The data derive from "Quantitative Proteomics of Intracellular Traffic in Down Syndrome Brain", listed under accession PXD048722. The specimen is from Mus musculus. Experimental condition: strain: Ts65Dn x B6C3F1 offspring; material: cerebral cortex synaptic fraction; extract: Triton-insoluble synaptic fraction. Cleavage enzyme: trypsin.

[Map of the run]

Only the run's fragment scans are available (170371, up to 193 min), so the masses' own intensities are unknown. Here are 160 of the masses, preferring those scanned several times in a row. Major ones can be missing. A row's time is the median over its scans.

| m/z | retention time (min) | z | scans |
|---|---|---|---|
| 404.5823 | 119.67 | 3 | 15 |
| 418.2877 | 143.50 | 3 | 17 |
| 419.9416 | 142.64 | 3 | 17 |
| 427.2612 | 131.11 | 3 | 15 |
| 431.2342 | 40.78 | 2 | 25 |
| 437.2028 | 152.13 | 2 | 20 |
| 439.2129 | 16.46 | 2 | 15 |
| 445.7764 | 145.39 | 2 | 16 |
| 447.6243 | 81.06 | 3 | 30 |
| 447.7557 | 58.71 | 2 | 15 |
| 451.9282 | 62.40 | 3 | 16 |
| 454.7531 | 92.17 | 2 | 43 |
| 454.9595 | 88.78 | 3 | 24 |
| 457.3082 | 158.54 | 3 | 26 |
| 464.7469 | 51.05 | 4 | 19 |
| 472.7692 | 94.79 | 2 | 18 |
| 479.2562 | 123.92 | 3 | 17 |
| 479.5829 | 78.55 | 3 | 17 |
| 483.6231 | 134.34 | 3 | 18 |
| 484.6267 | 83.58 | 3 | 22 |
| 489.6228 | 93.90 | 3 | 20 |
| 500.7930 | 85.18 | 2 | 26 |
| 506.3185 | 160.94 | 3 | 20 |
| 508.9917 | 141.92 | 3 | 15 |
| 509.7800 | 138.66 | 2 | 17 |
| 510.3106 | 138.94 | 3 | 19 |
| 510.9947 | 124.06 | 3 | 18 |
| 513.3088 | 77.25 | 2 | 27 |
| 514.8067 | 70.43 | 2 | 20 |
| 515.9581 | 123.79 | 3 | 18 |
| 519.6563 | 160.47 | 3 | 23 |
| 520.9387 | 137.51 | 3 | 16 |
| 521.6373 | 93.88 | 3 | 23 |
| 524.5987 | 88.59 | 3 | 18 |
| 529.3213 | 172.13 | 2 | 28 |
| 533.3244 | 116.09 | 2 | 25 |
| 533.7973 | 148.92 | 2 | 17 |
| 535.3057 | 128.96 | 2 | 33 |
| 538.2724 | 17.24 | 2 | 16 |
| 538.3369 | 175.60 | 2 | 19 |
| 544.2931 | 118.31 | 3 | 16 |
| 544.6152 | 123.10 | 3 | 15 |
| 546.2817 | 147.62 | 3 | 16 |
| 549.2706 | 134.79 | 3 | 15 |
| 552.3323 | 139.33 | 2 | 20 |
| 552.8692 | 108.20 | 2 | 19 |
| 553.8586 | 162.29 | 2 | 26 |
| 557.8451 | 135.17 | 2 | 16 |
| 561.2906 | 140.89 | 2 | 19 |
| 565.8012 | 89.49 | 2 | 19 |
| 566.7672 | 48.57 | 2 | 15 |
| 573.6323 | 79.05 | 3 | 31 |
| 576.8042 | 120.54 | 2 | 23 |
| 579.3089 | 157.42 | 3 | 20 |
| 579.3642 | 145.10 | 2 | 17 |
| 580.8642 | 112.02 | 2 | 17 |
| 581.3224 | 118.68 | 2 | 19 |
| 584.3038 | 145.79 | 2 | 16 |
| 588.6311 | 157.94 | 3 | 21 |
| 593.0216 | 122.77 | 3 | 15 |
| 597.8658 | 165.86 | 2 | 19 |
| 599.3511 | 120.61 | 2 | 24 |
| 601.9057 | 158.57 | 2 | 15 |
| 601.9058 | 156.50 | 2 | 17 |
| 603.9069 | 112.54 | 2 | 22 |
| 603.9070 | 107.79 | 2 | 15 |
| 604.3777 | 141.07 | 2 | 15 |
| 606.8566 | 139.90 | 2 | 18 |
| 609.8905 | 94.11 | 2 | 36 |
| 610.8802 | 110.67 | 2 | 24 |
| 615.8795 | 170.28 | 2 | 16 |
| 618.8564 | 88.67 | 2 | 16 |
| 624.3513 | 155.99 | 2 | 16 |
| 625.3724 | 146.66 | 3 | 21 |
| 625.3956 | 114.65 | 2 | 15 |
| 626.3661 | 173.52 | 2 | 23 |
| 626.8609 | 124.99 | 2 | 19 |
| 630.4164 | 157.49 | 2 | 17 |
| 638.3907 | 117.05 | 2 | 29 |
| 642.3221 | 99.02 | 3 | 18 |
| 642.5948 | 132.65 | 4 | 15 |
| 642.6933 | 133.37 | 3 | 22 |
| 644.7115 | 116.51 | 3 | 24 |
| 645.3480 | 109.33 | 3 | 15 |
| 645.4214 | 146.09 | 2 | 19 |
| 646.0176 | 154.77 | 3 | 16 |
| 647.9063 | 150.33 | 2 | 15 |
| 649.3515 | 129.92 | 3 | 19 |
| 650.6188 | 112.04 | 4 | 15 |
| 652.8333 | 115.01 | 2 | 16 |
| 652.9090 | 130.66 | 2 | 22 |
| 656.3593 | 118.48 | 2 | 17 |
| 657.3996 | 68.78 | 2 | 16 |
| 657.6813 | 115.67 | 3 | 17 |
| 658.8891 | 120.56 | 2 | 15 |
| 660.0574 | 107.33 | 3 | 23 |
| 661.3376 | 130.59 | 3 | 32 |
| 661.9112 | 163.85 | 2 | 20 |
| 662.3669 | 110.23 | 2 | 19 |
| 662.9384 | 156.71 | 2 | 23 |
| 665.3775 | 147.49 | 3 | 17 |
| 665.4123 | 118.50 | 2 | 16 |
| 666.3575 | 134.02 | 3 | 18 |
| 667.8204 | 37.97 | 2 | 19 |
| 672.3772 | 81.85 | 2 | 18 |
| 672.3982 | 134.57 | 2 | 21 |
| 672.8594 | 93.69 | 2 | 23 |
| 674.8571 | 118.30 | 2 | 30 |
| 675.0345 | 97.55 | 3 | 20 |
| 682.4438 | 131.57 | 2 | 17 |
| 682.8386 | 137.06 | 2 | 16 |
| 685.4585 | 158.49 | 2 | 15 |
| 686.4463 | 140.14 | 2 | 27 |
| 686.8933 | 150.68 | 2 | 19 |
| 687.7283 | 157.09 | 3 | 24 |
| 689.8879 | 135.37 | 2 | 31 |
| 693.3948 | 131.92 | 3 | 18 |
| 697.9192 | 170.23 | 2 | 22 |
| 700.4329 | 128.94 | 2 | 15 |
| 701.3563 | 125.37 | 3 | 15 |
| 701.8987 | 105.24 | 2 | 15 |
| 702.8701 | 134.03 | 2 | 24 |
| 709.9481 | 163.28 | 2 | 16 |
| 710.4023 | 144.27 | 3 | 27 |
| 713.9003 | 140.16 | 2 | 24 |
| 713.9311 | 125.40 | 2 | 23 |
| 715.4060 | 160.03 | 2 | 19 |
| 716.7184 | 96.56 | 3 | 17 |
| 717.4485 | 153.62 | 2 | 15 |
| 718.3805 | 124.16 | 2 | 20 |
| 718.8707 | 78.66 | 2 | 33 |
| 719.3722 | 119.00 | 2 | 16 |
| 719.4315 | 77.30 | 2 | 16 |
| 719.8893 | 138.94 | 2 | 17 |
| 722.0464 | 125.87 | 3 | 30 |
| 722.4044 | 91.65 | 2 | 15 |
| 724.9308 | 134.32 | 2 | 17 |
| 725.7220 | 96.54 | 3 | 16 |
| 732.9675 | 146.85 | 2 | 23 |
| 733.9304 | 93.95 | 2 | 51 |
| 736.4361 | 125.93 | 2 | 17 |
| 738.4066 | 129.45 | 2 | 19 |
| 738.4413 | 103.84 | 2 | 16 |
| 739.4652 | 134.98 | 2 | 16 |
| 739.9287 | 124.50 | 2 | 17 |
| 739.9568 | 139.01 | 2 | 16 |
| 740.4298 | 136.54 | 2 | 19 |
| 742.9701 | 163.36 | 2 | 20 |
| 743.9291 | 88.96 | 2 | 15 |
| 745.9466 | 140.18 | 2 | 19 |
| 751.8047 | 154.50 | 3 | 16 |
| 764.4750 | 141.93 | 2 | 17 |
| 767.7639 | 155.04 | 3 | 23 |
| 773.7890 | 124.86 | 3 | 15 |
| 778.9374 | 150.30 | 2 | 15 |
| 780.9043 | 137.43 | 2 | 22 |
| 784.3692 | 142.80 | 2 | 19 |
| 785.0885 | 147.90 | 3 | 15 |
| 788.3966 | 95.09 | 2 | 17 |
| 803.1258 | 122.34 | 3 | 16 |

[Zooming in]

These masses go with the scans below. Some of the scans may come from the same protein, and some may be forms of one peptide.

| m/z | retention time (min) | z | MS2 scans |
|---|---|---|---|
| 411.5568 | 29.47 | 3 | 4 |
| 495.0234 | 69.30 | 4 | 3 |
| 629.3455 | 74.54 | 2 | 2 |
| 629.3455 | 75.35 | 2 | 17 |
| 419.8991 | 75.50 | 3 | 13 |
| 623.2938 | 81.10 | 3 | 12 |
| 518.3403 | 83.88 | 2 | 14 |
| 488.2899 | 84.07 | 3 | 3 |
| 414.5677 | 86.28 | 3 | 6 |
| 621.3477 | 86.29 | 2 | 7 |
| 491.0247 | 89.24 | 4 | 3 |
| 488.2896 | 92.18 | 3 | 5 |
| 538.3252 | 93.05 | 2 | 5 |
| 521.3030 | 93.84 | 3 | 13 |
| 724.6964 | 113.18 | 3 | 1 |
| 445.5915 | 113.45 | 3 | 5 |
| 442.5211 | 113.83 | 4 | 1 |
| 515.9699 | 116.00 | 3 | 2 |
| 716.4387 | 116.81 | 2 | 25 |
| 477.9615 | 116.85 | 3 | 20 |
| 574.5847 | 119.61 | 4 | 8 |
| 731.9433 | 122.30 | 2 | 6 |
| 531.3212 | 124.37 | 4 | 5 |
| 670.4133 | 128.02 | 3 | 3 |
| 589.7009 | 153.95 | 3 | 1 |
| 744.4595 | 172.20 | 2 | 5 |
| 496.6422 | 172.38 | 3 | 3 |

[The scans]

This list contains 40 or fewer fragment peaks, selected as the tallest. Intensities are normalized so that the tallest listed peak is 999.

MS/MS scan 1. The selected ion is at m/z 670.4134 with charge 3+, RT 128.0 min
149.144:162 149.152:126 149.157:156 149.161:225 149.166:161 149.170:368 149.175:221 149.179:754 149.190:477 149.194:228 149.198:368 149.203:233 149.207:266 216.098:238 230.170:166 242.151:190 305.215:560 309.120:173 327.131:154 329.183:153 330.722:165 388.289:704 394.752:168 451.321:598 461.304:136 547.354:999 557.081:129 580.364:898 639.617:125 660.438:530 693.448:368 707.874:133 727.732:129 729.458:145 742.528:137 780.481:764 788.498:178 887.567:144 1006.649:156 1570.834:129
Sequence: NK[TMTpro]LQSQLLSIEK[TMTpro] (99%)
Protein: Dynamin-1 (Dnm1, P39053)
Peak identities: 547.35 [b2], 580.36 [y2], 780.48 [y4], 451.32 [y1], 305.22 [tag ion], 660.44 [b3], 693.45 [y3], 788.50 [b4], 394.75 [b4²⁺], 330.72 [b3²⁺], 1006.65 [y6], 329.18 [int LQS]

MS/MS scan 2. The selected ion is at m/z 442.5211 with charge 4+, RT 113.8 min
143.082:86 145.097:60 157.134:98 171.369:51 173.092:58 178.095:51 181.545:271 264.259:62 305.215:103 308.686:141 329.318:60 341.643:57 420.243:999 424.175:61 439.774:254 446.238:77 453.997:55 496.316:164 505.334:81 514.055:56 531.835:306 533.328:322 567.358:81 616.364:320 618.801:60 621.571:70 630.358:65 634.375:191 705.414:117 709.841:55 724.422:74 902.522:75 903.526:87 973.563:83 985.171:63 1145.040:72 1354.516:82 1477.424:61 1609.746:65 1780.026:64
Sequence: [TMTpro]-DITAALAAERK[TMTpro] (99%)
Protein: Dynamin-1 (Dnm1, P39053)
Peak identities: 420.24 [b1], 533.33 [b2], 616.36 [b3-H2O], 531.84 [y7²⁺], 439.77 [y5²⁺], 634.38 [b3], 496.32 [y6²⁺], 705.41 [b4], 305.22 [tag ion], 143.08 [int AA], 505.33 [a2], 567.36 [y8²⁺], 145.10 [int TA-CO], 173.09 [int TA]

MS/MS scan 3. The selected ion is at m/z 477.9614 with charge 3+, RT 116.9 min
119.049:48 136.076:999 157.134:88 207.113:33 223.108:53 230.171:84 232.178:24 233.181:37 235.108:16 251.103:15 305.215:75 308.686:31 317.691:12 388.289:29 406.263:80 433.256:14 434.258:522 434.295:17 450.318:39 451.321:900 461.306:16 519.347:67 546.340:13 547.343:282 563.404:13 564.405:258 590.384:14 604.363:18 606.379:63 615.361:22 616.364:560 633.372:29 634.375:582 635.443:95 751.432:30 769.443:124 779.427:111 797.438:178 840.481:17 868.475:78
Sequence: [TMTpro]-EISYAIK[TMTpro] (99%)
Protein: Dynamin-1 (Dnm1, P39053) (or a close relative)
Peak identities: 136.08 [immonium Y], 451.32 [y1], 634.38 [b3], 616.36 [b3-H2O], 434.26 [b1], 547.34 [b2], 564.41 [y2], 797.44 [b4], 769.44 [a4], 779.43 [b4-H2O], 635.44 [y3], 406.26 [a1], 868.48 [b5], 305.22 [tag ion], 519.35 [a2], 606.38 [a3], 223.11 [int SY-CO], 207.11 [int YA-CO], 840.48 [a5], 434.30 [y1-NH3], 235.11 [int YA], 251.10 [int SY]

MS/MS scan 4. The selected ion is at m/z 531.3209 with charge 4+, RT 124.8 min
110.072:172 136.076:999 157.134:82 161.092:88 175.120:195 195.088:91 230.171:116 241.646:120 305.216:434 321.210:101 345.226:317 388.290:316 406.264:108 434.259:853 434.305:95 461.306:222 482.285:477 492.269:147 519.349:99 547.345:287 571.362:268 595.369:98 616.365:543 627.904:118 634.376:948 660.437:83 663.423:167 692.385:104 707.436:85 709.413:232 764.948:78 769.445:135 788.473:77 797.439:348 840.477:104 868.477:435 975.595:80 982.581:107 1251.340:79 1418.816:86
Relative to scan 3, the neutral mass is about 690.39 Da heavier. Recurring here: that scan's b1, b2, b3, b4 and b5.
Sequence: [TMTpro]-EISYAIK[TMTpro]NIHGIR (99%)
Protein: Dynamin-1 (Dnm1, P39053) (or a close relative)
Peak identities: 136.08 [immonium Y], 634.38 [b3], 434.26 [b1], 616.37 [b3-H2O], 482.29 [y4], 868.48 [b5], 305.22 [tag ion], 797.44 [b4], 345.23 [y3], 547.35 [b2], 571.36 [y7²⁺], 709.41 [y6], 175.12 [y1], 110.07 [immonium H], 663.42 [y9²⁺], 769.45 [a4], 241.65 [y4²⁺], 627.90 [y8²⁺], 406.26 [a1], 692.39 [y6-NH3], 840.48 [a5], 519.35 [a2], 595.37 [y5], 195.09 [int HG], 707.44 [b7²⁺], 660.44 [int IK[TMTpro]N], 788.47 [y11²⁺]

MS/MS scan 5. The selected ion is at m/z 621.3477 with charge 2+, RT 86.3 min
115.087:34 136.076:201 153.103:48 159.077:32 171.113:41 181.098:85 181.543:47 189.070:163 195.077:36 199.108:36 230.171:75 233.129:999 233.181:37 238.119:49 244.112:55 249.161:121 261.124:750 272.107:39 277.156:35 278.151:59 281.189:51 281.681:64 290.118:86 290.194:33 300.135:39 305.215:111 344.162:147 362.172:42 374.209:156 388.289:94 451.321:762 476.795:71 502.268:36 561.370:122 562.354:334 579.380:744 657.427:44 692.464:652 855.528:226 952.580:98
Sequence: MGTPYLQK[TMTpro] (99%)
Protein: Dynamin-1 (Dnm1, P39053)
Peak identities: 233.13 [int PY-CO], 451.32 [y1], 261.12 [int PY], 579.38 [y2], 692.46 [y3], 562.35 [y2-NH3], 855.53 [y4], 136.08 [immonium Y], 189.07 [b2], 374.21 [int PYL], 344.16 [int TPY-H2O], 561.37 [y2-H2O], 249.16 [int YL-CO], 305.22 [tag ion], 952.58 [y5], 290.12 [b3], 181.10 [int TP-H2O], 476.80 [y5²⁺], 362.17 [int TPY], 171.11 [int TP-CO], 272.11 [b3-H2O], 199.11 [int TP], 502.27 [int PYLQ], 277.16 [int YL], 159.08 [int GT]

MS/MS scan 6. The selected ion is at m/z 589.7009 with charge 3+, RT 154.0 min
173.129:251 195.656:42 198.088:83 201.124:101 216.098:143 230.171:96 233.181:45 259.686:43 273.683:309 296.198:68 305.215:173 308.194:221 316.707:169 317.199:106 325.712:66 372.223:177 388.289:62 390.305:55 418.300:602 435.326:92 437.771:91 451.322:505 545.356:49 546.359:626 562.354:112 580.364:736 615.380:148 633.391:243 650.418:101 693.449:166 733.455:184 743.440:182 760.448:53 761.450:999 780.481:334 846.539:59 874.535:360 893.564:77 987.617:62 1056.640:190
Sequence: [TMTpro]-LQSQLLSIEK[TMTpro] (50%) / [TMTpro]-LQSQLLSLEK[TMTpro] (50%)
Protein: Dynamin-1 (Dnm1, P39053) (or a close relative)
Peak identities (best match): 761.45 [b4], 580.36 [y2], 546.36 [b2], 418.30 [b1], 451.32 [y1], 874.54 [b5], 780.48 [y4], 173.13 [int LS-CO], 633.39 [b3], 1056.64 [b7-H2O], 733.46 [a4], 743.44 [b4-H2O], 305.22 [tag ion], 693.45 [y3], 615.38 [b3-H2O], 216.10 [int QS], 562.35 [y2-H2O], 201.12 [int LS], 198.09 [int QS-H2O], 893.56 [y5], 987.62 [b6], 846.54 [a5], 390.31 [a1]

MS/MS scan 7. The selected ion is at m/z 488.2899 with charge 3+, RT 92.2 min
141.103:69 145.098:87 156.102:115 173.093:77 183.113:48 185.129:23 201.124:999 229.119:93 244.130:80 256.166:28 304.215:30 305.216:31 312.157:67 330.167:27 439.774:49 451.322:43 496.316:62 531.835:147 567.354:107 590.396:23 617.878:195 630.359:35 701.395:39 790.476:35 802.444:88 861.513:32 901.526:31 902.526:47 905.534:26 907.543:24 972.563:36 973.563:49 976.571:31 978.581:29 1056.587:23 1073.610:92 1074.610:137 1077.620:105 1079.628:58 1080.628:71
Compared with scan 2, the neutral mass is about 304.21 Da lighter. Shared peaks include scan 2's y5²⁺, y6²⁺, y7²⁺ and y8²⁺. Moved by the same mass: that scan's b2 to 229.12, b3 to 330.17.
Sequence: DITAALAAERK[TMTpro] (99%)
Protein: Dynamin-1 (Dnm1, P39053)
Peak identities: 201.12 [a2], 617.88 [y9²⁺], 531.84 [y7²⁺], 567.35 [y8²⁺], 229.12 [b2], 145.10 [int TA-CO], 244.13 [int TAA], 173.09 [int TA], 312.16 [b3-H2O], 496.32 [y6²⁺], 439.77 [y5²⁺], 451.32 [y1], 790.48 [y4-NH3], 861.51 [y5-NH3], 305.22 [tag ion], 304.22 [y2²⁺], 256.17 [int AAL], 330.17 [b3], 590.40 [y2-NH3], 185.13 [int AL]

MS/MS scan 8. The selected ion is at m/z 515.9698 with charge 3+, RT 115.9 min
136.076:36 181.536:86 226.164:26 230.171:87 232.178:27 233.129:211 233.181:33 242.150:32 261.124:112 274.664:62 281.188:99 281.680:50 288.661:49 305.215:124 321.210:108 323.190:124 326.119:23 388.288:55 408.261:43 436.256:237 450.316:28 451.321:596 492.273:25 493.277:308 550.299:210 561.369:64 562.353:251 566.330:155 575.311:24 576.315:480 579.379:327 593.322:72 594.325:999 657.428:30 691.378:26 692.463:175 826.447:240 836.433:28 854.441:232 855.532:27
Relative to scan 5, the neutral mass is about 304.21 Da heavier. Recurring here: that scan's y1, y2, y3 and y4. Moved by the same mass: scan 5's b2 to 493.28, b3 to 594.33.
Sequence: [TMTpro]-MGTPYLQK[TMTpro] (99%)
Protein: Dynamin-1 (Dnm1, P39053)
Peak identities: 594.33 [b3], 451.32 [y1], 576.32 [b3-H2O], 579.38 [y2], 493.28 [b2], 562.35 [y2-NH3], 826.45 [a5], 436.26 [b1], 854.44 [b5], 233.13 [int PY-CO], 692.46 [y3], 566.33 [a3], 305.22 [tag ion], 261.12 [int PY], 561.37 [y2-H2O], 281.68 [y2-NH3²⁺], 408.26 [a1], 136.08 [immonium Y], 242.15 [int LQ], 836.43 [b5-H2O], 855.53 [y4], 226.16 [y1²⁺], 691.38 [b4]

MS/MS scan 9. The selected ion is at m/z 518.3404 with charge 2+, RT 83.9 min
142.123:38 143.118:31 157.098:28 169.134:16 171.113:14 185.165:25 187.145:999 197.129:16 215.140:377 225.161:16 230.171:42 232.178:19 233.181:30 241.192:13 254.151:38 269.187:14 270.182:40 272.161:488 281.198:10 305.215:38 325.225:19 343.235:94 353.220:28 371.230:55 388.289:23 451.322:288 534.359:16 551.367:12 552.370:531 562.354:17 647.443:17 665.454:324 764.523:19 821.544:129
Sequence: TIGVITK[TMTpro] (98%)
Protein: Dynamin-1 (Dnm1, P39053) (or a close relative)
Peak identities: 187.15 [a2], 552.37 [y2], 272.16 [b3], 215.14 [b2], 665.45 [y3], 451.32 [y1], 821.54 [y5], 343.24 [a4], 371.23 [b4], 270.18 [int IGV], 305.22 [tag ion], 254.15 [b3-H2O], 143.12 [int IG-CO], 353.22 [b4-H2O], 157.10 [int GV], 764.52 [y4], 647.44 [y3-H2O], 534.36 [y2-H2O], 197.13 [b2-H2O], 171.11 [int IG]

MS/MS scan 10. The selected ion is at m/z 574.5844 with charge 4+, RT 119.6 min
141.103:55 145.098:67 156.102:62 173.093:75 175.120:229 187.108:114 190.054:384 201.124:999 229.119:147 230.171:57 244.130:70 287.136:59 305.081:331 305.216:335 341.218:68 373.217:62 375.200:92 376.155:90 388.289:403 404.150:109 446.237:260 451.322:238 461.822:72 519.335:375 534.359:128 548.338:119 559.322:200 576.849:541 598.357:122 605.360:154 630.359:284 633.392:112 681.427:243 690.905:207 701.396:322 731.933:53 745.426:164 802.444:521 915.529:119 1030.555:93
Sequence: DIDGK[TMTpro]K[TMTpro]DITAALAAER (99%)
Protein: Dynamin-1 (Dnm1, P39053)
Peak identities: 201.12 [a2], 802.44 [y8], 305.22 [tag ion], 701.40 [y7], 630.36 [y6], 446.24 [y4], 175.12 [y1], 690.91 [b7²⁺], 559.32 [y5], 605.36 [int DGK[TMTpro]], 229.12 [b2], 548.34 [int K[TMTpro]D], 915.53 [y9], 633.39 [b6²⁺], 1030.56 [y10], 375.20 [y3], 173.09 [int TA], 244.13 [int TAA], 145.10 [int TA-CO], 287.14 [y2-NH3], 731.93 [y11²⁺]

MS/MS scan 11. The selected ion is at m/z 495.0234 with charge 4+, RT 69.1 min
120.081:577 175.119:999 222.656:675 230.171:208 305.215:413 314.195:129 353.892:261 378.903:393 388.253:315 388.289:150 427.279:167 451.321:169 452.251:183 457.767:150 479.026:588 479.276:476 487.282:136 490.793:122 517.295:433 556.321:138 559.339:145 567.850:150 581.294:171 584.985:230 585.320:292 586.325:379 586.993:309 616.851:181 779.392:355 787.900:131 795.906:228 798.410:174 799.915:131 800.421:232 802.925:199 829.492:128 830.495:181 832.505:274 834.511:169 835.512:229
Sequence: [TMTpro]-M[Oxidation]EFDEK[TMTpro]ELRR (99%)
Protein: Dynamin-1 (Dnm1, P39053)
Peak identities: 175.12 [y1], 222.66 [y3²⁺], 479.03 [precursor-CH4SO⁴⁺], 120.08 [immonium F], 479.28 [precursor-CH4SO⁴⁺ isotope], 517.30 [b2-CH4SO], 305.22 [tag ion], 378.90 [y6³⁺], 779.39 [b4-CH4SO], 452.25 [b1], 616.85 [y7-NH3²⁺], 581.29 [b2], 427.28 [y3-NH3], 567.85 [y6²⁺], 559.34 [y6-NH3²⁺], 556.32 [y4-NH3], 314.20 [y2-NH3]

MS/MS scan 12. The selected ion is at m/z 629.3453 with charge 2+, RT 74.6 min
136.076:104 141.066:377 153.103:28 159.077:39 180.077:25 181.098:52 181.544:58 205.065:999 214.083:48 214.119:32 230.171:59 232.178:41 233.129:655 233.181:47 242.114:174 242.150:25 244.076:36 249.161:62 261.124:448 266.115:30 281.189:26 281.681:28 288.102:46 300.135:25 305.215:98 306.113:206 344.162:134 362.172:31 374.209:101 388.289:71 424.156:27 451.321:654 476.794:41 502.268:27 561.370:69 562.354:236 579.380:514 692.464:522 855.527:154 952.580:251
Compared with scan 5, this peptide measures about 16.00 Da heavier. The peaks in common include that scan's y1, y2, y3, y4, y5 and y5²⁺. Shifted by that mass: that scan's b2 to 205.07, b3 to 306.11.
Sequence: M[Oxidation]GTPYLQK[TMTpro] (99%)
Protein: Dynamin-1 (Dnm1, P39053)
Peak identities: 205.07 [b2], 233.13 [int PY-CO], 451.32 [y1], 692.46 [y3], 579.38 [y2], 261.12 [int PY], 141.07 [b2-CH4SO], 952.58 [y5], 562.35 [y2-NH3], 306.11 [b3], 242.11 [b3-CH4SO], 855.53 [y4], 344.16 [int TPY-H2O], 136.08 [immonium Y], 374.21 [int PYL], 305.22 [tag ion], 561.37 [y2-H2O], 288.10 [b3-H2O], 476.79 [y5²⁺], 159.08 [int GT], 362.17 [int TPY], 502.27 [int PYLQ], 242.15 [int LQ]

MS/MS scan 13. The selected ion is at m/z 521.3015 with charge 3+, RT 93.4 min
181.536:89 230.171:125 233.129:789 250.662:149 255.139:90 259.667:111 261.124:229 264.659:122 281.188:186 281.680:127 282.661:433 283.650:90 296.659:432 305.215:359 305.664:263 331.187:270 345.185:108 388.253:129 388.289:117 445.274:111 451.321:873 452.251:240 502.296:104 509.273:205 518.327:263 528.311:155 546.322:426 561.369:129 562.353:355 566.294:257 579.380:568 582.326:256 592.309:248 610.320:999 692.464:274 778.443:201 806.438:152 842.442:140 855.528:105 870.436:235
Compared with scan 12, the neutral mass is about 304.21 Da heavier. Recurring here: that scan's y1, y2, y3 and y4. Moved by the same mass: that scan's b2 to 509.27, b3 to 610.32.
Sequence: [TMTpro]-M[Oxidation]GTPYLQK[TMTpro] (99%)
Protein: Dynamin-1 (Dnm1, P39053)
Peak identities: 610.32 [b3], 451.32 [y1], 233.13 [int PY-CO], 579.38 [y2], 546.32 [b3-CH4SO], 305.22 [tag ion], 562.35 [y2-NH3], 692.46 [y3], 582.33 [a3], 592.31 [b3-H2O], 452.25 [b1], 870.44 [b5], 261.12 [int PY], 509.27 [b2], 806.44 [b5-CH4SO], 842.44 [a5], 561.37 [y2-H2O], 281.68 [y2-NH3²⁺], 445.27 [b2-CH4SO], 855.53 [y4]

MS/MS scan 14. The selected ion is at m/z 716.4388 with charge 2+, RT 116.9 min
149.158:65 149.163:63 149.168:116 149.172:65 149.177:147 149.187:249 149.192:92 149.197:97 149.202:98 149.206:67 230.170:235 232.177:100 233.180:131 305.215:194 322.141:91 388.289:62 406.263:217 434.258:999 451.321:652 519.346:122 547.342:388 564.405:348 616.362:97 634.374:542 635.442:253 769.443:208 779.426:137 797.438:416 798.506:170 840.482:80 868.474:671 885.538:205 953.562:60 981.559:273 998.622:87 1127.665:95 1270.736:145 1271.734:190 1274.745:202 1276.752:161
Same neutral mass as scan 3, in a different charge state and at about the same time. Recurring here: that scan's b1, b2, b3, b4, b5, y1, y2 and y3.
Sequence: [TMTpro]-EISYAIK[TMTpro] (99%)
Protein: Dynamin-1 (Dnm1, P39053) (or a close relative)
Peak identities: 434.26 [b1], 868.47 [b5], 451.32 [y1], 634.37 [b3], 797.44 [b4], 547.34 [b2], 564.41 [y2], 981.56 [b6], 635.44 [y3], 406.26 [a1], 769.44 [a4], 885.54 [y5], 305.22 [tag ion], 798.51 [y4], 779.43 [b4-H2O], 519.35 [a2], 616.36 [b3-H2O], 322.14 [int SYA], 998.62 [y6], 840.48 [a5], 953.56 [a6]

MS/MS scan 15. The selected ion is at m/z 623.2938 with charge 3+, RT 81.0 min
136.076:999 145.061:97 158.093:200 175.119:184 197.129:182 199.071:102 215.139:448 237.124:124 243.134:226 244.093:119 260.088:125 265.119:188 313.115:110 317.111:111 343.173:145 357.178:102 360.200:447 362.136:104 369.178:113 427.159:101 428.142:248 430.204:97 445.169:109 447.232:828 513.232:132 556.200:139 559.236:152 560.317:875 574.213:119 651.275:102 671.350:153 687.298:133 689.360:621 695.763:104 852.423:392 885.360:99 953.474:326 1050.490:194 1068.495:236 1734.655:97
Sequence: IEGSGDQIDTYELSGGAR (99%)
Protein: Dynamin-1 (Dnm1, P39053)
Peak identities: 136.08 [immonium Y], 560.32 [y6], 447.23 [y5], 689.36 [y7], 215.14 [a2], 360.20 [y4], 852.42 [y8], 953.47 [y9], 1068.50 [y10], 243.13 [b2], 158.09 [y1-NH3], 1050.49 [y10-H2O], 265.12 [int TY], 175.12 [y1], 671.35 [y7-H2O], 559.24 [b6], 343.17 [y4-NH3], 687.30 [b7], 260.09 [int SGD], 237.12 [int TY-CO], 244.09 [int DQ], 369.18 [b4-H2O], 317.11 [int GSGD], 357.18 [int DQI], 145.06 [int GS], 430.20 [y5-NH3]

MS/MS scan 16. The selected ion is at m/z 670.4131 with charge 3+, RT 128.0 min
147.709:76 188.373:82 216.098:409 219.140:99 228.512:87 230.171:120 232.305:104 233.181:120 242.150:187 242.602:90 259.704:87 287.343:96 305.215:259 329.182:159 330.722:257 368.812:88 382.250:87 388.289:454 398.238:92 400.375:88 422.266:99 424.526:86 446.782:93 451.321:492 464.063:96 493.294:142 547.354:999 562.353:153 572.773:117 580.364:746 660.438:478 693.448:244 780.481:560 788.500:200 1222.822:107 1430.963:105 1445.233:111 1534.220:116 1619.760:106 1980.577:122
The same precursor as scan 1 and at about the same time. Shared peaks include that scan's b2, b3, b3²⁺, b4, y1, y2, y3 and y4.
Sequence: NK[TMTpro]LQSQLLSIEK[TMTpro] (99%)
Protein: Dynamin-1 (Dnm1, P39053)
Peak identities: 547.35 [b2], 580.36 [y2], 780.48 [y4], 451.32 [y1], 660.44 [b3], 216.10 [int QS], 305.22 [tag ion], 330.72 [b3²⁺], 693.45 [y3], 788.50 [b4], 242.15 [int LQ], 329.18 [int LQS], 562.35 [y2-H2O], 493.29 [b6-H2O²⁺]

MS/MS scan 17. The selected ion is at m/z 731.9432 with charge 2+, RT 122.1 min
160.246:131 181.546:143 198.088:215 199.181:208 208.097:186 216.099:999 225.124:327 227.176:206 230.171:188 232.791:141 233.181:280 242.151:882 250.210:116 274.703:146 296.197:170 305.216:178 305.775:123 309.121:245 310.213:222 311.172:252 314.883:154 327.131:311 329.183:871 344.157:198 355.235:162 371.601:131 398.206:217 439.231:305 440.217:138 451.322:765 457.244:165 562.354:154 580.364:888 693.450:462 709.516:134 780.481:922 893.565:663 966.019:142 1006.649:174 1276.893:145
Relative to scan 16, the neutral mass is about 546.35 Da lighter. Shared peaks include that scan's y1, y2, y3 and y4. Shifted by that mass: scan 16's b4 to 242.15 (b2 here).
Sequence: LQSQLLSIEK[TMTpro] (65%) / LQSQLLSLEK[TMTpro] (35%)
Protein: Dynamin-1 (Dnm1, P39053) (or a close relative)
Peak identities (best match): 216.10 [int QS], 780.48 [y4], 580.36 [y2], 242.15 [b2], 329.18 [b3], 451.32 [y1], 893.57 [y5], 693.45 [y3], 225.12 [b2-NH3], 439.23 [b4-H2O], 311.17 [b3-H2O], 198.09 [int QS-H2O], 199.18 [int LL-CO], 227.18 [int LL], 344.16 [int QSQ], 305.22 [tag ion], 1006.65 [y6], 457.24 [b4], 355.24 [int QLL], 562.35 [y2-H2O], 440.22 [b4-NH3]

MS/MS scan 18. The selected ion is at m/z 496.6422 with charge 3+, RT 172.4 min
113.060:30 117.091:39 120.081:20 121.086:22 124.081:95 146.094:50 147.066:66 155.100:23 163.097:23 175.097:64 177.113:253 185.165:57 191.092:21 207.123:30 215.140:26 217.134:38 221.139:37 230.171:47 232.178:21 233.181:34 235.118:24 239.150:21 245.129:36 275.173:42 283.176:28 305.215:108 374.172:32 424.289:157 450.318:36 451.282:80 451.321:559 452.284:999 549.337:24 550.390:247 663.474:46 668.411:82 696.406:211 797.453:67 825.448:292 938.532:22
Sequence: [TMTpro]-FPFELVK[TMTpro] (50%) / [TMTpro]-FPFEIVK[TMTpro] (50%)
Protein: Dynamin-1 (Dnm1, P39053) (or a close relative)
Peak identities (best match): 452.28 [b1], 451.32 [y1], 825.45 [b4], 550.39 [y2], 696.41 [b3], 424.29 [a1], 305.22 [tag ion], 668.41 [a3], 797.45 [a4], 663.47 [y3], 217.13 [int PF-CO], 245.13 [int PF], 374.17 [int PFE], 549.34 [b2], 938.53 [b5], 120.08 [immonium F]

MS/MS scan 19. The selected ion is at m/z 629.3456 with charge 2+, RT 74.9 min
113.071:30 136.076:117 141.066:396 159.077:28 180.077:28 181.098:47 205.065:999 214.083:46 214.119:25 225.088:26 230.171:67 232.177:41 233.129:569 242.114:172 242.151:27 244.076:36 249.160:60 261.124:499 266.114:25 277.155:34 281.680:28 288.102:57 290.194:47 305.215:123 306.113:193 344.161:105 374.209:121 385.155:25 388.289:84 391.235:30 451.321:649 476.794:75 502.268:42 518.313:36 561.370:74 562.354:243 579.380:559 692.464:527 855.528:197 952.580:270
The same precursor as scan 12 and at about the same time. The peaks in common include scan 12's b2, b3, y1, y2, y3, y4, y5 and y5²⁺.
Sequence: M[Oxidation]GTPYLQK[TMTpro] (99%)
Protein: Dynamin-1 (Dnm1, P39053)
Peak identities: 205.07 [b2], 451.32 [y1], 233.13 [int PY-CO], 579.38 [y2], 692.46 [y3], 261.12 [int PY], 141.07 [b2-CH4SO], 952.58 [y5], 562.35 [y2-NH3], 855.53 [y4], 306.11 [b3], 242.11 [b3-CH4SO], 305.22 [tag ion], 374.21 [int PYL], 136.08 [immonium Y], 476.79 [y5²⁺], 561.37 [y2-H2O], 249.16 [int YL-CO], 288.10 [b3-H2O], 502.27 [int PYLQ], 518.31 [y6-H2O²⁺], 277.16 [int YL], 159.08 [int GT], 242.15 [int LQ], 385.16 [b4-H2O]

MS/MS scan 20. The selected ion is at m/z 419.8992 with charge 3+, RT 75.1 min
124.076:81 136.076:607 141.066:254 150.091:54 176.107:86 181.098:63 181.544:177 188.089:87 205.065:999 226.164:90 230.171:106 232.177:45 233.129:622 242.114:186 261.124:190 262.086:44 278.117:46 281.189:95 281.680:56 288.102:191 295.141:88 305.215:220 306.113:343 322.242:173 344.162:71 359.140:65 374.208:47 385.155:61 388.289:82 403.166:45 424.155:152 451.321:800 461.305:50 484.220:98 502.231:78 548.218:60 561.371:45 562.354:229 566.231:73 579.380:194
Same neutral mass as scan 12, in a different charge state. The peaks in common include scan 12's b2, b3, y1 and y2.
Sequence: M[Oxidation]GTPYLQK[TMTpro] (99%)
Protein: Dynamin-1 (Dnm1, P39053)
Peak identities: 205.07 [b2], 451.32 [y1], 233.13 [int PY-CO], 136.08 [immonium Y], 306.11 [b3], 141.07 [b2-CH4SO], 562.35 [y2-NH3], 305.22 [tag ion], 579.38 [y2], 288.10 [b3-H2O], 261.12 [int PY], 242.11 [b3-CH4SO], 226.16 [y1²⁺], 502.23 [b5-CH4SO], 566.23 [b5], 385.16 [b4-H2O], 548.22 [b5-H2O], 281.68 [y2-NH3²⁺], 374.21 [int PYL], 278.12 [a3], 561.37 [y2-H2O], 403.17 [b4]

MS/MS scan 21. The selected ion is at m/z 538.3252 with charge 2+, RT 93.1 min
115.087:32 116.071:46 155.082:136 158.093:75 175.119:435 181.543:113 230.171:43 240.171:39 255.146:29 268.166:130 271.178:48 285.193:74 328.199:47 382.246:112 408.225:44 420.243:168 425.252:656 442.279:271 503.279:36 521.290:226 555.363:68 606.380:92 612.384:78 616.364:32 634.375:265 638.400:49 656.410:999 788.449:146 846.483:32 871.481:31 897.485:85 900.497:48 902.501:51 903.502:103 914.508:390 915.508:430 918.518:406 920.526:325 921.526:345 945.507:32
Sequence: [TMTpro]-DTLPGLR (99%)
Protein: Dynamin-1 (Dnm1, P39053)
Peak identities: 656.41 [y6], 425.25 [y4-NH3], 175.12 [y1], 442.28 [y4], 634.38 [b3], 521.29 [b2], 420.24 [b1], 788.45 [b5], 155.08 [int PG], 268.17 [int LPG], 606.38 [a3], 158.09 [y1-NH3], 555.36 [y5], 638.40 [y6-H2O], 271.18 [y2-NH3], 328.20 [y3-NH3], 503.28 [b2-H2O], 616.36 [b3-H2O]

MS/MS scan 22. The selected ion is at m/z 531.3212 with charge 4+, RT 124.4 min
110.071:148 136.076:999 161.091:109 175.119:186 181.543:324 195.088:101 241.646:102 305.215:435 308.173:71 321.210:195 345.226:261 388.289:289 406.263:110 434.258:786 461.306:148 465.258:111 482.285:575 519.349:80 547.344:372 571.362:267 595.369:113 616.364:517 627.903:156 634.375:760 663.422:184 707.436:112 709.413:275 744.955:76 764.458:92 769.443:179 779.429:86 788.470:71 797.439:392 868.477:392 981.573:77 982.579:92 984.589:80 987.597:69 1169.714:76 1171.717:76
Same precursor as scan 4 and at about the same time. Recurring here: that scan's y4, y4²⁺, y5, y6, y7²⁺, y8²⁺, y9²⁺ and y11²⁺.
Sequence: [TMTpro]-EISYAIK[TMTpro]NIHGIR (99%)
Protein: Dynamin-1 (Dnm1, P39053) (or a close relative)
Peak identities: 136.08 [immonium Y], 434.26 [b1], 634.38 [b3], 482.29 [y4], 616.36 [b3-H2O], 305.22 [tag ion], 868.48 [b5], 797.44 [b4], 547.34 [b2], 709.41 [y6], 571.36 [y7²⁺], 345.23 [y3], 175.12 [y1], 663.42 [y9²⁺], 769.44 [a4], 627.90 [y8²⁺], 110.07 [immonium H], 595.37 [y5], 707.44 [b7²⁺], 465.26 [y4-NH3], 406.26 [a1], 241.65 [y4²⁺], 195.09 [int HG], 764.46 [b8²⁺], 779.43 [b4-H2O], 519.35 [a2], 744.96 [y10²⁺], 788.47 [y11²⁺], 308.17 [int IHG]

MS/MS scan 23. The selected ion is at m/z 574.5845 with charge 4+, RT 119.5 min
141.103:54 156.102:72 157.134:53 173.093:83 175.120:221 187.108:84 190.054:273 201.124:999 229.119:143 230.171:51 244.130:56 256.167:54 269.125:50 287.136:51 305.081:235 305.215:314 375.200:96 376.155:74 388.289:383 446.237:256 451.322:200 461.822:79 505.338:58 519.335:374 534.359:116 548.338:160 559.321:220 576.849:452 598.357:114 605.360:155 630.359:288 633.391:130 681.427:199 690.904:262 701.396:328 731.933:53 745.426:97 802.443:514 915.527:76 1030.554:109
Same precursor as scan 10 and at about the same time. Recurring here: scan 10's y4, y5, y6, y7, y8, y9, y10 and y11²⁺.
Sequence: DIDGK[TMTpro]K[TMTpro]DITAALAAER (99%)
Protein: Dynamin-1 (Dnm1, P39053)
Peak identities: 201.12 [a2], 802.44 [y8], 701.40 [y7], 305.22 [tag ion], 630.36 [y6], 690.90 [b7²⁺], 446.24 [y4], 175.12 [y1], 559.32 [y5], 548.34 [int K[TMTpro]D], 605.36 [int DGK[TMTpro]], 229.12 [b2], 633.39 [b6²⁺], 1030.55 [y10], 375.20 [y3], 173.09 [int TA], 915.53 [y9], 244.13 [int TAA], 256.17 [int AAL], 731.93 [y11²⁺], 287.14 [y2-NH3]

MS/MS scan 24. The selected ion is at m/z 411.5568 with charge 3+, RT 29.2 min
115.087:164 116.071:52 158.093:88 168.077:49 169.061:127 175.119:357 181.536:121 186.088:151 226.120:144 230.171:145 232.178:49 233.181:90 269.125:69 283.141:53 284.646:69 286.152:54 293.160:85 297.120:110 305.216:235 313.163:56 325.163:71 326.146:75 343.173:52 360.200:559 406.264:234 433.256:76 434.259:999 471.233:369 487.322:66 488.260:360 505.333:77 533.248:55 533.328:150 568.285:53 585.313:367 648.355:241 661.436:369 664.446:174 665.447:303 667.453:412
Sequence: [TMTpro]-EVDPQGQR (99%)
Protein: Dynamin-1 (Dnm1, P39053)
Peak identities: 434.26 [b1], 360.20 [y3], 471.23 [y4-NH3], 585.31 [y5], 488.26 [y4], 175.12 [y1], 648.36 [b3], 305.22 [tag ion], 406.26 [a1], 186.09 [int QG], 533.33 [b2], 226.12 [int PQ], 158.09 [y1-NH3], 293.16 [y5²⁺], 505.33 [a2], 284.65 [y5-NH3²⁺], 286.15 [y2-NH3], 568.29 [y5-NH3], 283.14 [int PQG], 343.17 [y3-NH3]

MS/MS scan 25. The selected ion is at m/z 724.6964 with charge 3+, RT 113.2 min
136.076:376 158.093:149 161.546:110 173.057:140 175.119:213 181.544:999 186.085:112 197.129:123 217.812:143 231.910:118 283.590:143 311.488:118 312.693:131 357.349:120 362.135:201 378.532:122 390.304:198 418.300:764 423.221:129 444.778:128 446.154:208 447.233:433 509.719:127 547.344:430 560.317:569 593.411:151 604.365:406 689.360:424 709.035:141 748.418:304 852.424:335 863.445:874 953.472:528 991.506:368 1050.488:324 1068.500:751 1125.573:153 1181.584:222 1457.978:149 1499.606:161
Relative to scan 15, this peptide measures about 304.21 Da heavier. Recurring here: scan 15's y1, y5, y6, y7, y8, y9 and y10. Moved by the same mass: scan 15's b2 to 547.34, b6 to 863.45, b7 to 991.51.
Sequence: [TMTpro]-IEGSGDQIDTYELSGGAR (99%)
Protein: Dynamin-1 (Dnm1, P39053)
Peak identities: 863.45 [b6], 418.30 [b1], 1068.50 [y10], 560.32 [y6], 953.47 [y9], 447.23 [y5], 547.34 [b2], 689.36 [y7], 604.37 [b3], 136.08 [immonium Y], 991.51 [b7], 852.42 [y8], 1050.49 [y10-H2O], 748.42 [b5], 1181.58 [y11], 175.12 [y1], 390.30 [a1], 158.09 [y1-NH3], 173.06 [int GD]

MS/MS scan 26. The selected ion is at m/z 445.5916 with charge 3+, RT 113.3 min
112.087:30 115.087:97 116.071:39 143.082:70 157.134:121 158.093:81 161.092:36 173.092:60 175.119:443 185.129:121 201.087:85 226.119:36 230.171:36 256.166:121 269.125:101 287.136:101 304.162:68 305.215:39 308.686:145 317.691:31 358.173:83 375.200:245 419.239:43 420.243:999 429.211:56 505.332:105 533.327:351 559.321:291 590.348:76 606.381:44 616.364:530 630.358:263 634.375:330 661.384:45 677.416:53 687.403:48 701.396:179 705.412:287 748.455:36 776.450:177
Against scan 2, the neutral mass is about 432.30 Da lighter. Recurring here: that scan's b1, b2, b3 and b4.
Sequence: [TMTpro]-DITAALAAER (99%)
Protein: Dynamin-1 (Dnm1, P39053)
Peak identities: 420.24 [b1], 616.36 [b3-H2O], 175.12 [y1], 533.33 [b2], 634.38 [b3], 559.32 [y5], 705.41 [b4], 630.36 [y6], 375.20 [y3], 701.40 [y7], 776.45 [b5], 185.13 [int AL], 157.13 [int AL-CO], 256.17 [int AAL], 505.33 [a2], 287.14 [y2-NH3], 115.09 [int AA-CO], 201.09 [int AE], 358.17 [y3-NH3], 158.09 [y1-NH3], 143.08 [int AA], 304.16 [y2], 173.09 [int TA], 429.21 [y4-NH3], 677.42 [a4], 687.40 [b4-H2O], 606.38 [a3], 305.22 [tag ion], 748.46 [a5], 112.09 [immonium R-NH3]

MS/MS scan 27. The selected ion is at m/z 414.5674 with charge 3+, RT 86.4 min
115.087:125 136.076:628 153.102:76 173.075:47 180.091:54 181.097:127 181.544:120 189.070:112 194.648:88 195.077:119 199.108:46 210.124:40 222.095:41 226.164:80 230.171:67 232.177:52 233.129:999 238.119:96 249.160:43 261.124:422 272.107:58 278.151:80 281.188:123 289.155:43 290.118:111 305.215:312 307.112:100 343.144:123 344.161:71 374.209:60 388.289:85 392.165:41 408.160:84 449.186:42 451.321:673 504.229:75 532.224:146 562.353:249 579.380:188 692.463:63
Same neutral mass as scan 5, at another charge and at about the same time. Recurring here: scan 5's b2, b3, y1, y2 and y3.
Sequence: MGTPYLQK[TMTpro] (98%)
Protein: Dynamin-1 (Dnm1, P39053)
Peak identities: 451.32 [y1], 136.08 [immonium Y], 305.22 [tag ion], 562.35 [y2-NH3], 579.38 [y2], 532.22 [b5-H2O], 189.07 [b2], 290.12 [b3], 226.16 [y1²⁺], 692.46 [y3], 374.21 [int PYL], 272.11 [b3-H2O]

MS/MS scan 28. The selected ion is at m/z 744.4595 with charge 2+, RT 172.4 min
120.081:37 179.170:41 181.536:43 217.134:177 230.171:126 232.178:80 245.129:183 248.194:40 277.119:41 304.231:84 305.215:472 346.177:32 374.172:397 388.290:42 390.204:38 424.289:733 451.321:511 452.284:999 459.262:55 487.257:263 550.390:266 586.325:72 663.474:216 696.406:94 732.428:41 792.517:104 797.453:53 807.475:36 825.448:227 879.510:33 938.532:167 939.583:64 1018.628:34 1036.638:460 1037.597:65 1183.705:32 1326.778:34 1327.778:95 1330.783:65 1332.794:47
Sequence: [TMTpro]-FPFELVK[TMTpro] (50%) / [TMTpro]-FPFEIVK[TMTpro] (50%)
Protein: Dynamin-1 (Dnm1, P39053) (or a close relative)
Peak identities (best match): 452.28 [b1], 424.29 [a1], 451.32 [y1], 305.22 [tag ion], 1036.64 [y6], 374.17 [int PFE], 550.39 [y2], 487.26 [int PFEL], 825.45 [b4], 663.47 [y3], 245.13 [int PF], 217.13 [int PF-CO], 938.53 [b5], 792.52 [y4], 696.41 [b3], 586.33 [int PFELV], 1037.60 [b6], 939.58 [y5], 797.45 [a4], 277.12 [int FE], 390.20 [int FEL], 120.08 [immonium F], 1018.63 [y6-H2O]

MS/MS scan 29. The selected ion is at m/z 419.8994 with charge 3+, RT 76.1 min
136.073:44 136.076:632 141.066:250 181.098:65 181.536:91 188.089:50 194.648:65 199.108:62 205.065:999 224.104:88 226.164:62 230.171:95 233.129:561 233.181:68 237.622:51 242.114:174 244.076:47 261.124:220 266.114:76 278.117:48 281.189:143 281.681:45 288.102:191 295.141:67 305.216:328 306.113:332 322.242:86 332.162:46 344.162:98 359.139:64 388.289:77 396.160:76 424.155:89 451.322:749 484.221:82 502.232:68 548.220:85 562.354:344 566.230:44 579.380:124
Same neutral mass as scan 19, at another charge. Recurring here: that scan's b2, b3, y1 and y2.
Sequence: M[Oxidation]GTPYLQK[TMTpro] (99%)
Protein: Dynamin-1 (Dnm1, P39053)
Peak identities: 205.07 [b2], 451.32 [y1], 136.08 [immonium Y], 233.13 [int PY-CO], 562.35 [y2-NH3], 306.11 [b3], 305.22 [tag ion], 141.07 [b2-CH4SO], 261.12 [int PY], 288.10 [b3-H2O], 242.11 [b3-CH4SO], 579.38 [y2], 548.22 [b5-H2O], 502.23 [b5-CH4SO], 181.10 [int TP-H2O], 226.16 [y1²⁺], 199.11 [int TP], 278.12 [a3], 281.68 [y2-NH3²⁺], 566.23 [b5]

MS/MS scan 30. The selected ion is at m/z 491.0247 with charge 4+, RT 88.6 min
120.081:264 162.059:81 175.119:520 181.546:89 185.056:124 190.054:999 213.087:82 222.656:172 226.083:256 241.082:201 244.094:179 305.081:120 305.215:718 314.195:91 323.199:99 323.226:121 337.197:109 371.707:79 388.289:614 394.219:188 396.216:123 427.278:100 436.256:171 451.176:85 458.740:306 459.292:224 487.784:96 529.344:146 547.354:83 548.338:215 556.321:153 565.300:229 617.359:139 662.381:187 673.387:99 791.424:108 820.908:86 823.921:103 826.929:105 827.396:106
Relative to scan 11, this peptide measures about 15.99 Da lighter. Shared peaks include scan 11's y1 and y3²⁺. Moved by the same mass: that scan's b1 to 436.26, b2 to 565.30.
Sequence: [TMTpro]-MEFDEK[TMTpro]ELRR (99%)
Protein: Dynamin-1 (Dnm1, P39053)
Peak identities: 305.22 [tag ion], 175.12 [y1], 120.08 [immonium F], 565.30 [b2], 222.66 [y3²⁺], 436.26 [b1], 556.32 [y4-NH3], 827.40 [b4], 427.28 [y3-NH3], 314.20 [y2-NH3]

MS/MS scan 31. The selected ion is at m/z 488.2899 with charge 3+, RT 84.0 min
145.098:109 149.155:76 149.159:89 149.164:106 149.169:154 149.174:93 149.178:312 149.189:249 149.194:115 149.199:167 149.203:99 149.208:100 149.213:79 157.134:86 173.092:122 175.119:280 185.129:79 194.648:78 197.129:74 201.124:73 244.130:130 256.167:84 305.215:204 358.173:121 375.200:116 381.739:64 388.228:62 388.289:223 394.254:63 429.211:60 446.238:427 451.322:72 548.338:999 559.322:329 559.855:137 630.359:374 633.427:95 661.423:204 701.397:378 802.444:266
Against scan 26, the neutral mass is about 128.09 Da heavier. Shared peaks include that scan's y1, y3, y5, y6 and y7. Moved by the same mass: scan 26's b1 to 548.34 (b2 here), b2 to 661.42 (b3 here).
Sequence: K[TMTpro]DITAALAAER (85%) / [TMTpro]-KDITAALAAER (10%)
Protein: Dynamin-1 (Dnm1, P39053)
Peak identities (best match): 548.34 [b2], 446.24 [y4], 701.40 [y7], 630.36 [y6], 559.32 [y5], 175.12 [y1], 802.44 [y8], 661.42 [b3], 305.22 [tag ion], 244.13 [int TAA], 173.09 [int TA], 358.17 [y3-NH3], 375.20 [y3], 145.10 [int TA-CO], 633.43 [a3], 157.13 [int AL-CO], 256.17 [int AAL], 185.13 [int AL], 381.74 [b4²⁺], 429.21 [y4-NH3]

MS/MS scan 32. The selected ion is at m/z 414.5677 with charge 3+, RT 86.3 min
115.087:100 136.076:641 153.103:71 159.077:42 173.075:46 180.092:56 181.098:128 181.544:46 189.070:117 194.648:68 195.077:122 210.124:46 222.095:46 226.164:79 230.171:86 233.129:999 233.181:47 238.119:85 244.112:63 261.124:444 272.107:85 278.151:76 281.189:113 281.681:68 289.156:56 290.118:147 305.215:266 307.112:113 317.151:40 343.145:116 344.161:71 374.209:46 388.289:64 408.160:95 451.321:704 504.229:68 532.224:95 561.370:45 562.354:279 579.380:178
The same neutral mass as scan 5, in a different charge state and at about the same time. Recurring here: that scan's b2, b3, y1 and y2.
Sequence: MGTPYLQK[TMTpro] (95%)
Protein: Dynamin-1 (Dnm1, P39053)
Peak identities: 451.32 [y1], 136.08 [immonium Y], 562.35 [y2-NH3], 305.22 [tag ion], 579.38 [y2], 290.12 [b3], 189.07 [b2], 532.22 [b5-H2O], 272.11 [b3-H2O], 226.16 [y1²⁺], 281.68 [y2-NH3²⁺], 374.21 [int PYL], 561.37 [y2-H2O]

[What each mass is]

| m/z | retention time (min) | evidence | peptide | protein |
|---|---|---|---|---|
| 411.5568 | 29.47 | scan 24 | [TMTpro]-EVDPQGQR | Dnm1 |
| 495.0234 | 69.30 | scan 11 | [TMTpro]-M[Oxidation]EFDEK[TMTpro]ELRR | Dnm1 |
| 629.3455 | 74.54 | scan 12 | M[Oxidation]GTPYLQK[TMTpro] | Dnm1 |
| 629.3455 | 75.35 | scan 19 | M[Oxidation]GTPYLQK[TMTpro] | Dnm1 |
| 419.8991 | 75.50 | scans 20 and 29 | M[Oxidation]GTPYLQK[TMTpro] | Dnm1 |
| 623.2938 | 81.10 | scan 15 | IEGSGDQIDTYELSGGAR | Dnm1 |
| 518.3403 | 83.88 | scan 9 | TIGVITK[TMTpro] | Dnm1 (or a close relative) |
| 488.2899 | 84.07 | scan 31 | K[TMTpro]DITAALAAER (site uncertain) | Dnm1 |
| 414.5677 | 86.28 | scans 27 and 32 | MGTPYLQK[TMTpro] | Dnm1 |
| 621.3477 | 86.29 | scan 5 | MGTPYLQK[TMTpro] | Dnm1 |
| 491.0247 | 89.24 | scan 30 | [TMTpro]-MEFDEK[TMTpro]ELRR | Dnm1 |
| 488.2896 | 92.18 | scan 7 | DITAALAAERK[TMTpro] | Dnm1 |
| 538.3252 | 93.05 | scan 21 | [TMTpro]-DTLPGLR | Dnm1 |
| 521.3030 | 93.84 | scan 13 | [TMTpro]-M[Oxidation]GTPYLQK[TMTpro] | Dnm1 |
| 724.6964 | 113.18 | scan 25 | [TMTpro]-IEGSGDQIDTYELSGGAR | Dnm1 |
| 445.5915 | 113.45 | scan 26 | [TMTpro]-DITAALAAER | Dnm1 |
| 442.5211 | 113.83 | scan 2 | [TMTpro]-DITAALAAERK[TMTpro] | Dnm1 |
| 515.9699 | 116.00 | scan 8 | [TMTpro]-MGTPYLQK[TMTpro] | Dnm1 |
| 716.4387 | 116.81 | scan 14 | [TMTpro]-EISYAIK[TMTpro] | Dnm1 (or a close relative) |
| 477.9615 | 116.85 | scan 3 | [TMTpro]-EISYAIK[TMTpro] | Dnm1 (or a close relative) |
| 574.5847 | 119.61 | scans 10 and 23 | DIDGK[TMTpro]K[TMTpro]DITAALAAER | Dnm1 |
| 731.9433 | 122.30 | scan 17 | LQSQLLSIEK[TMTpro] (I or L uncertain) | Dnm1 (or a close relative) |
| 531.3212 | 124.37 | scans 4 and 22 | [TMTpro]-EISYAIK[TMTpro]NIHGIR | Dnm1 (or a close relative) |
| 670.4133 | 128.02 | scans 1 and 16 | NK[TMTpro]LQSQLLSIEK[TMTpro] | Dnm1 |
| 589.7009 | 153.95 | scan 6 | [TMTpro]-LQSQLLSIEK[TMTpro] (I or L uncertain) | Dnm1 (or a close relative) |
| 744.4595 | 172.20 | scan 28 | [TMTpro]-FPFELVK[TMTpro] (I or L uncertain) | Dnm1 (or a close relative) |
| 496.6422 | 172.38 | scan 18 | [TMTpro]-FPFELVK[TMTpro] (I or L uncertain) | Dnm1 (or a close relative) |

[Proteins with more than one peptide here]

- Scans 1, 2, 3, 4, 5, 6, 7, 8, 9, 10, 11, 12, 13, 14, 15, 16, 17, 18, 19, 20, 21, 22, 23, 24, 25, 26, 27, 28, 29, 30, 31 and 32: 15 peptides of Dynamin-1 (Dnm1, P39053). These scans cover residues 192-206, 241-257, 272-279, 291-309, 344-361 and 370-399 of its 867 residues. 5 of the peptides could also come from a close relative.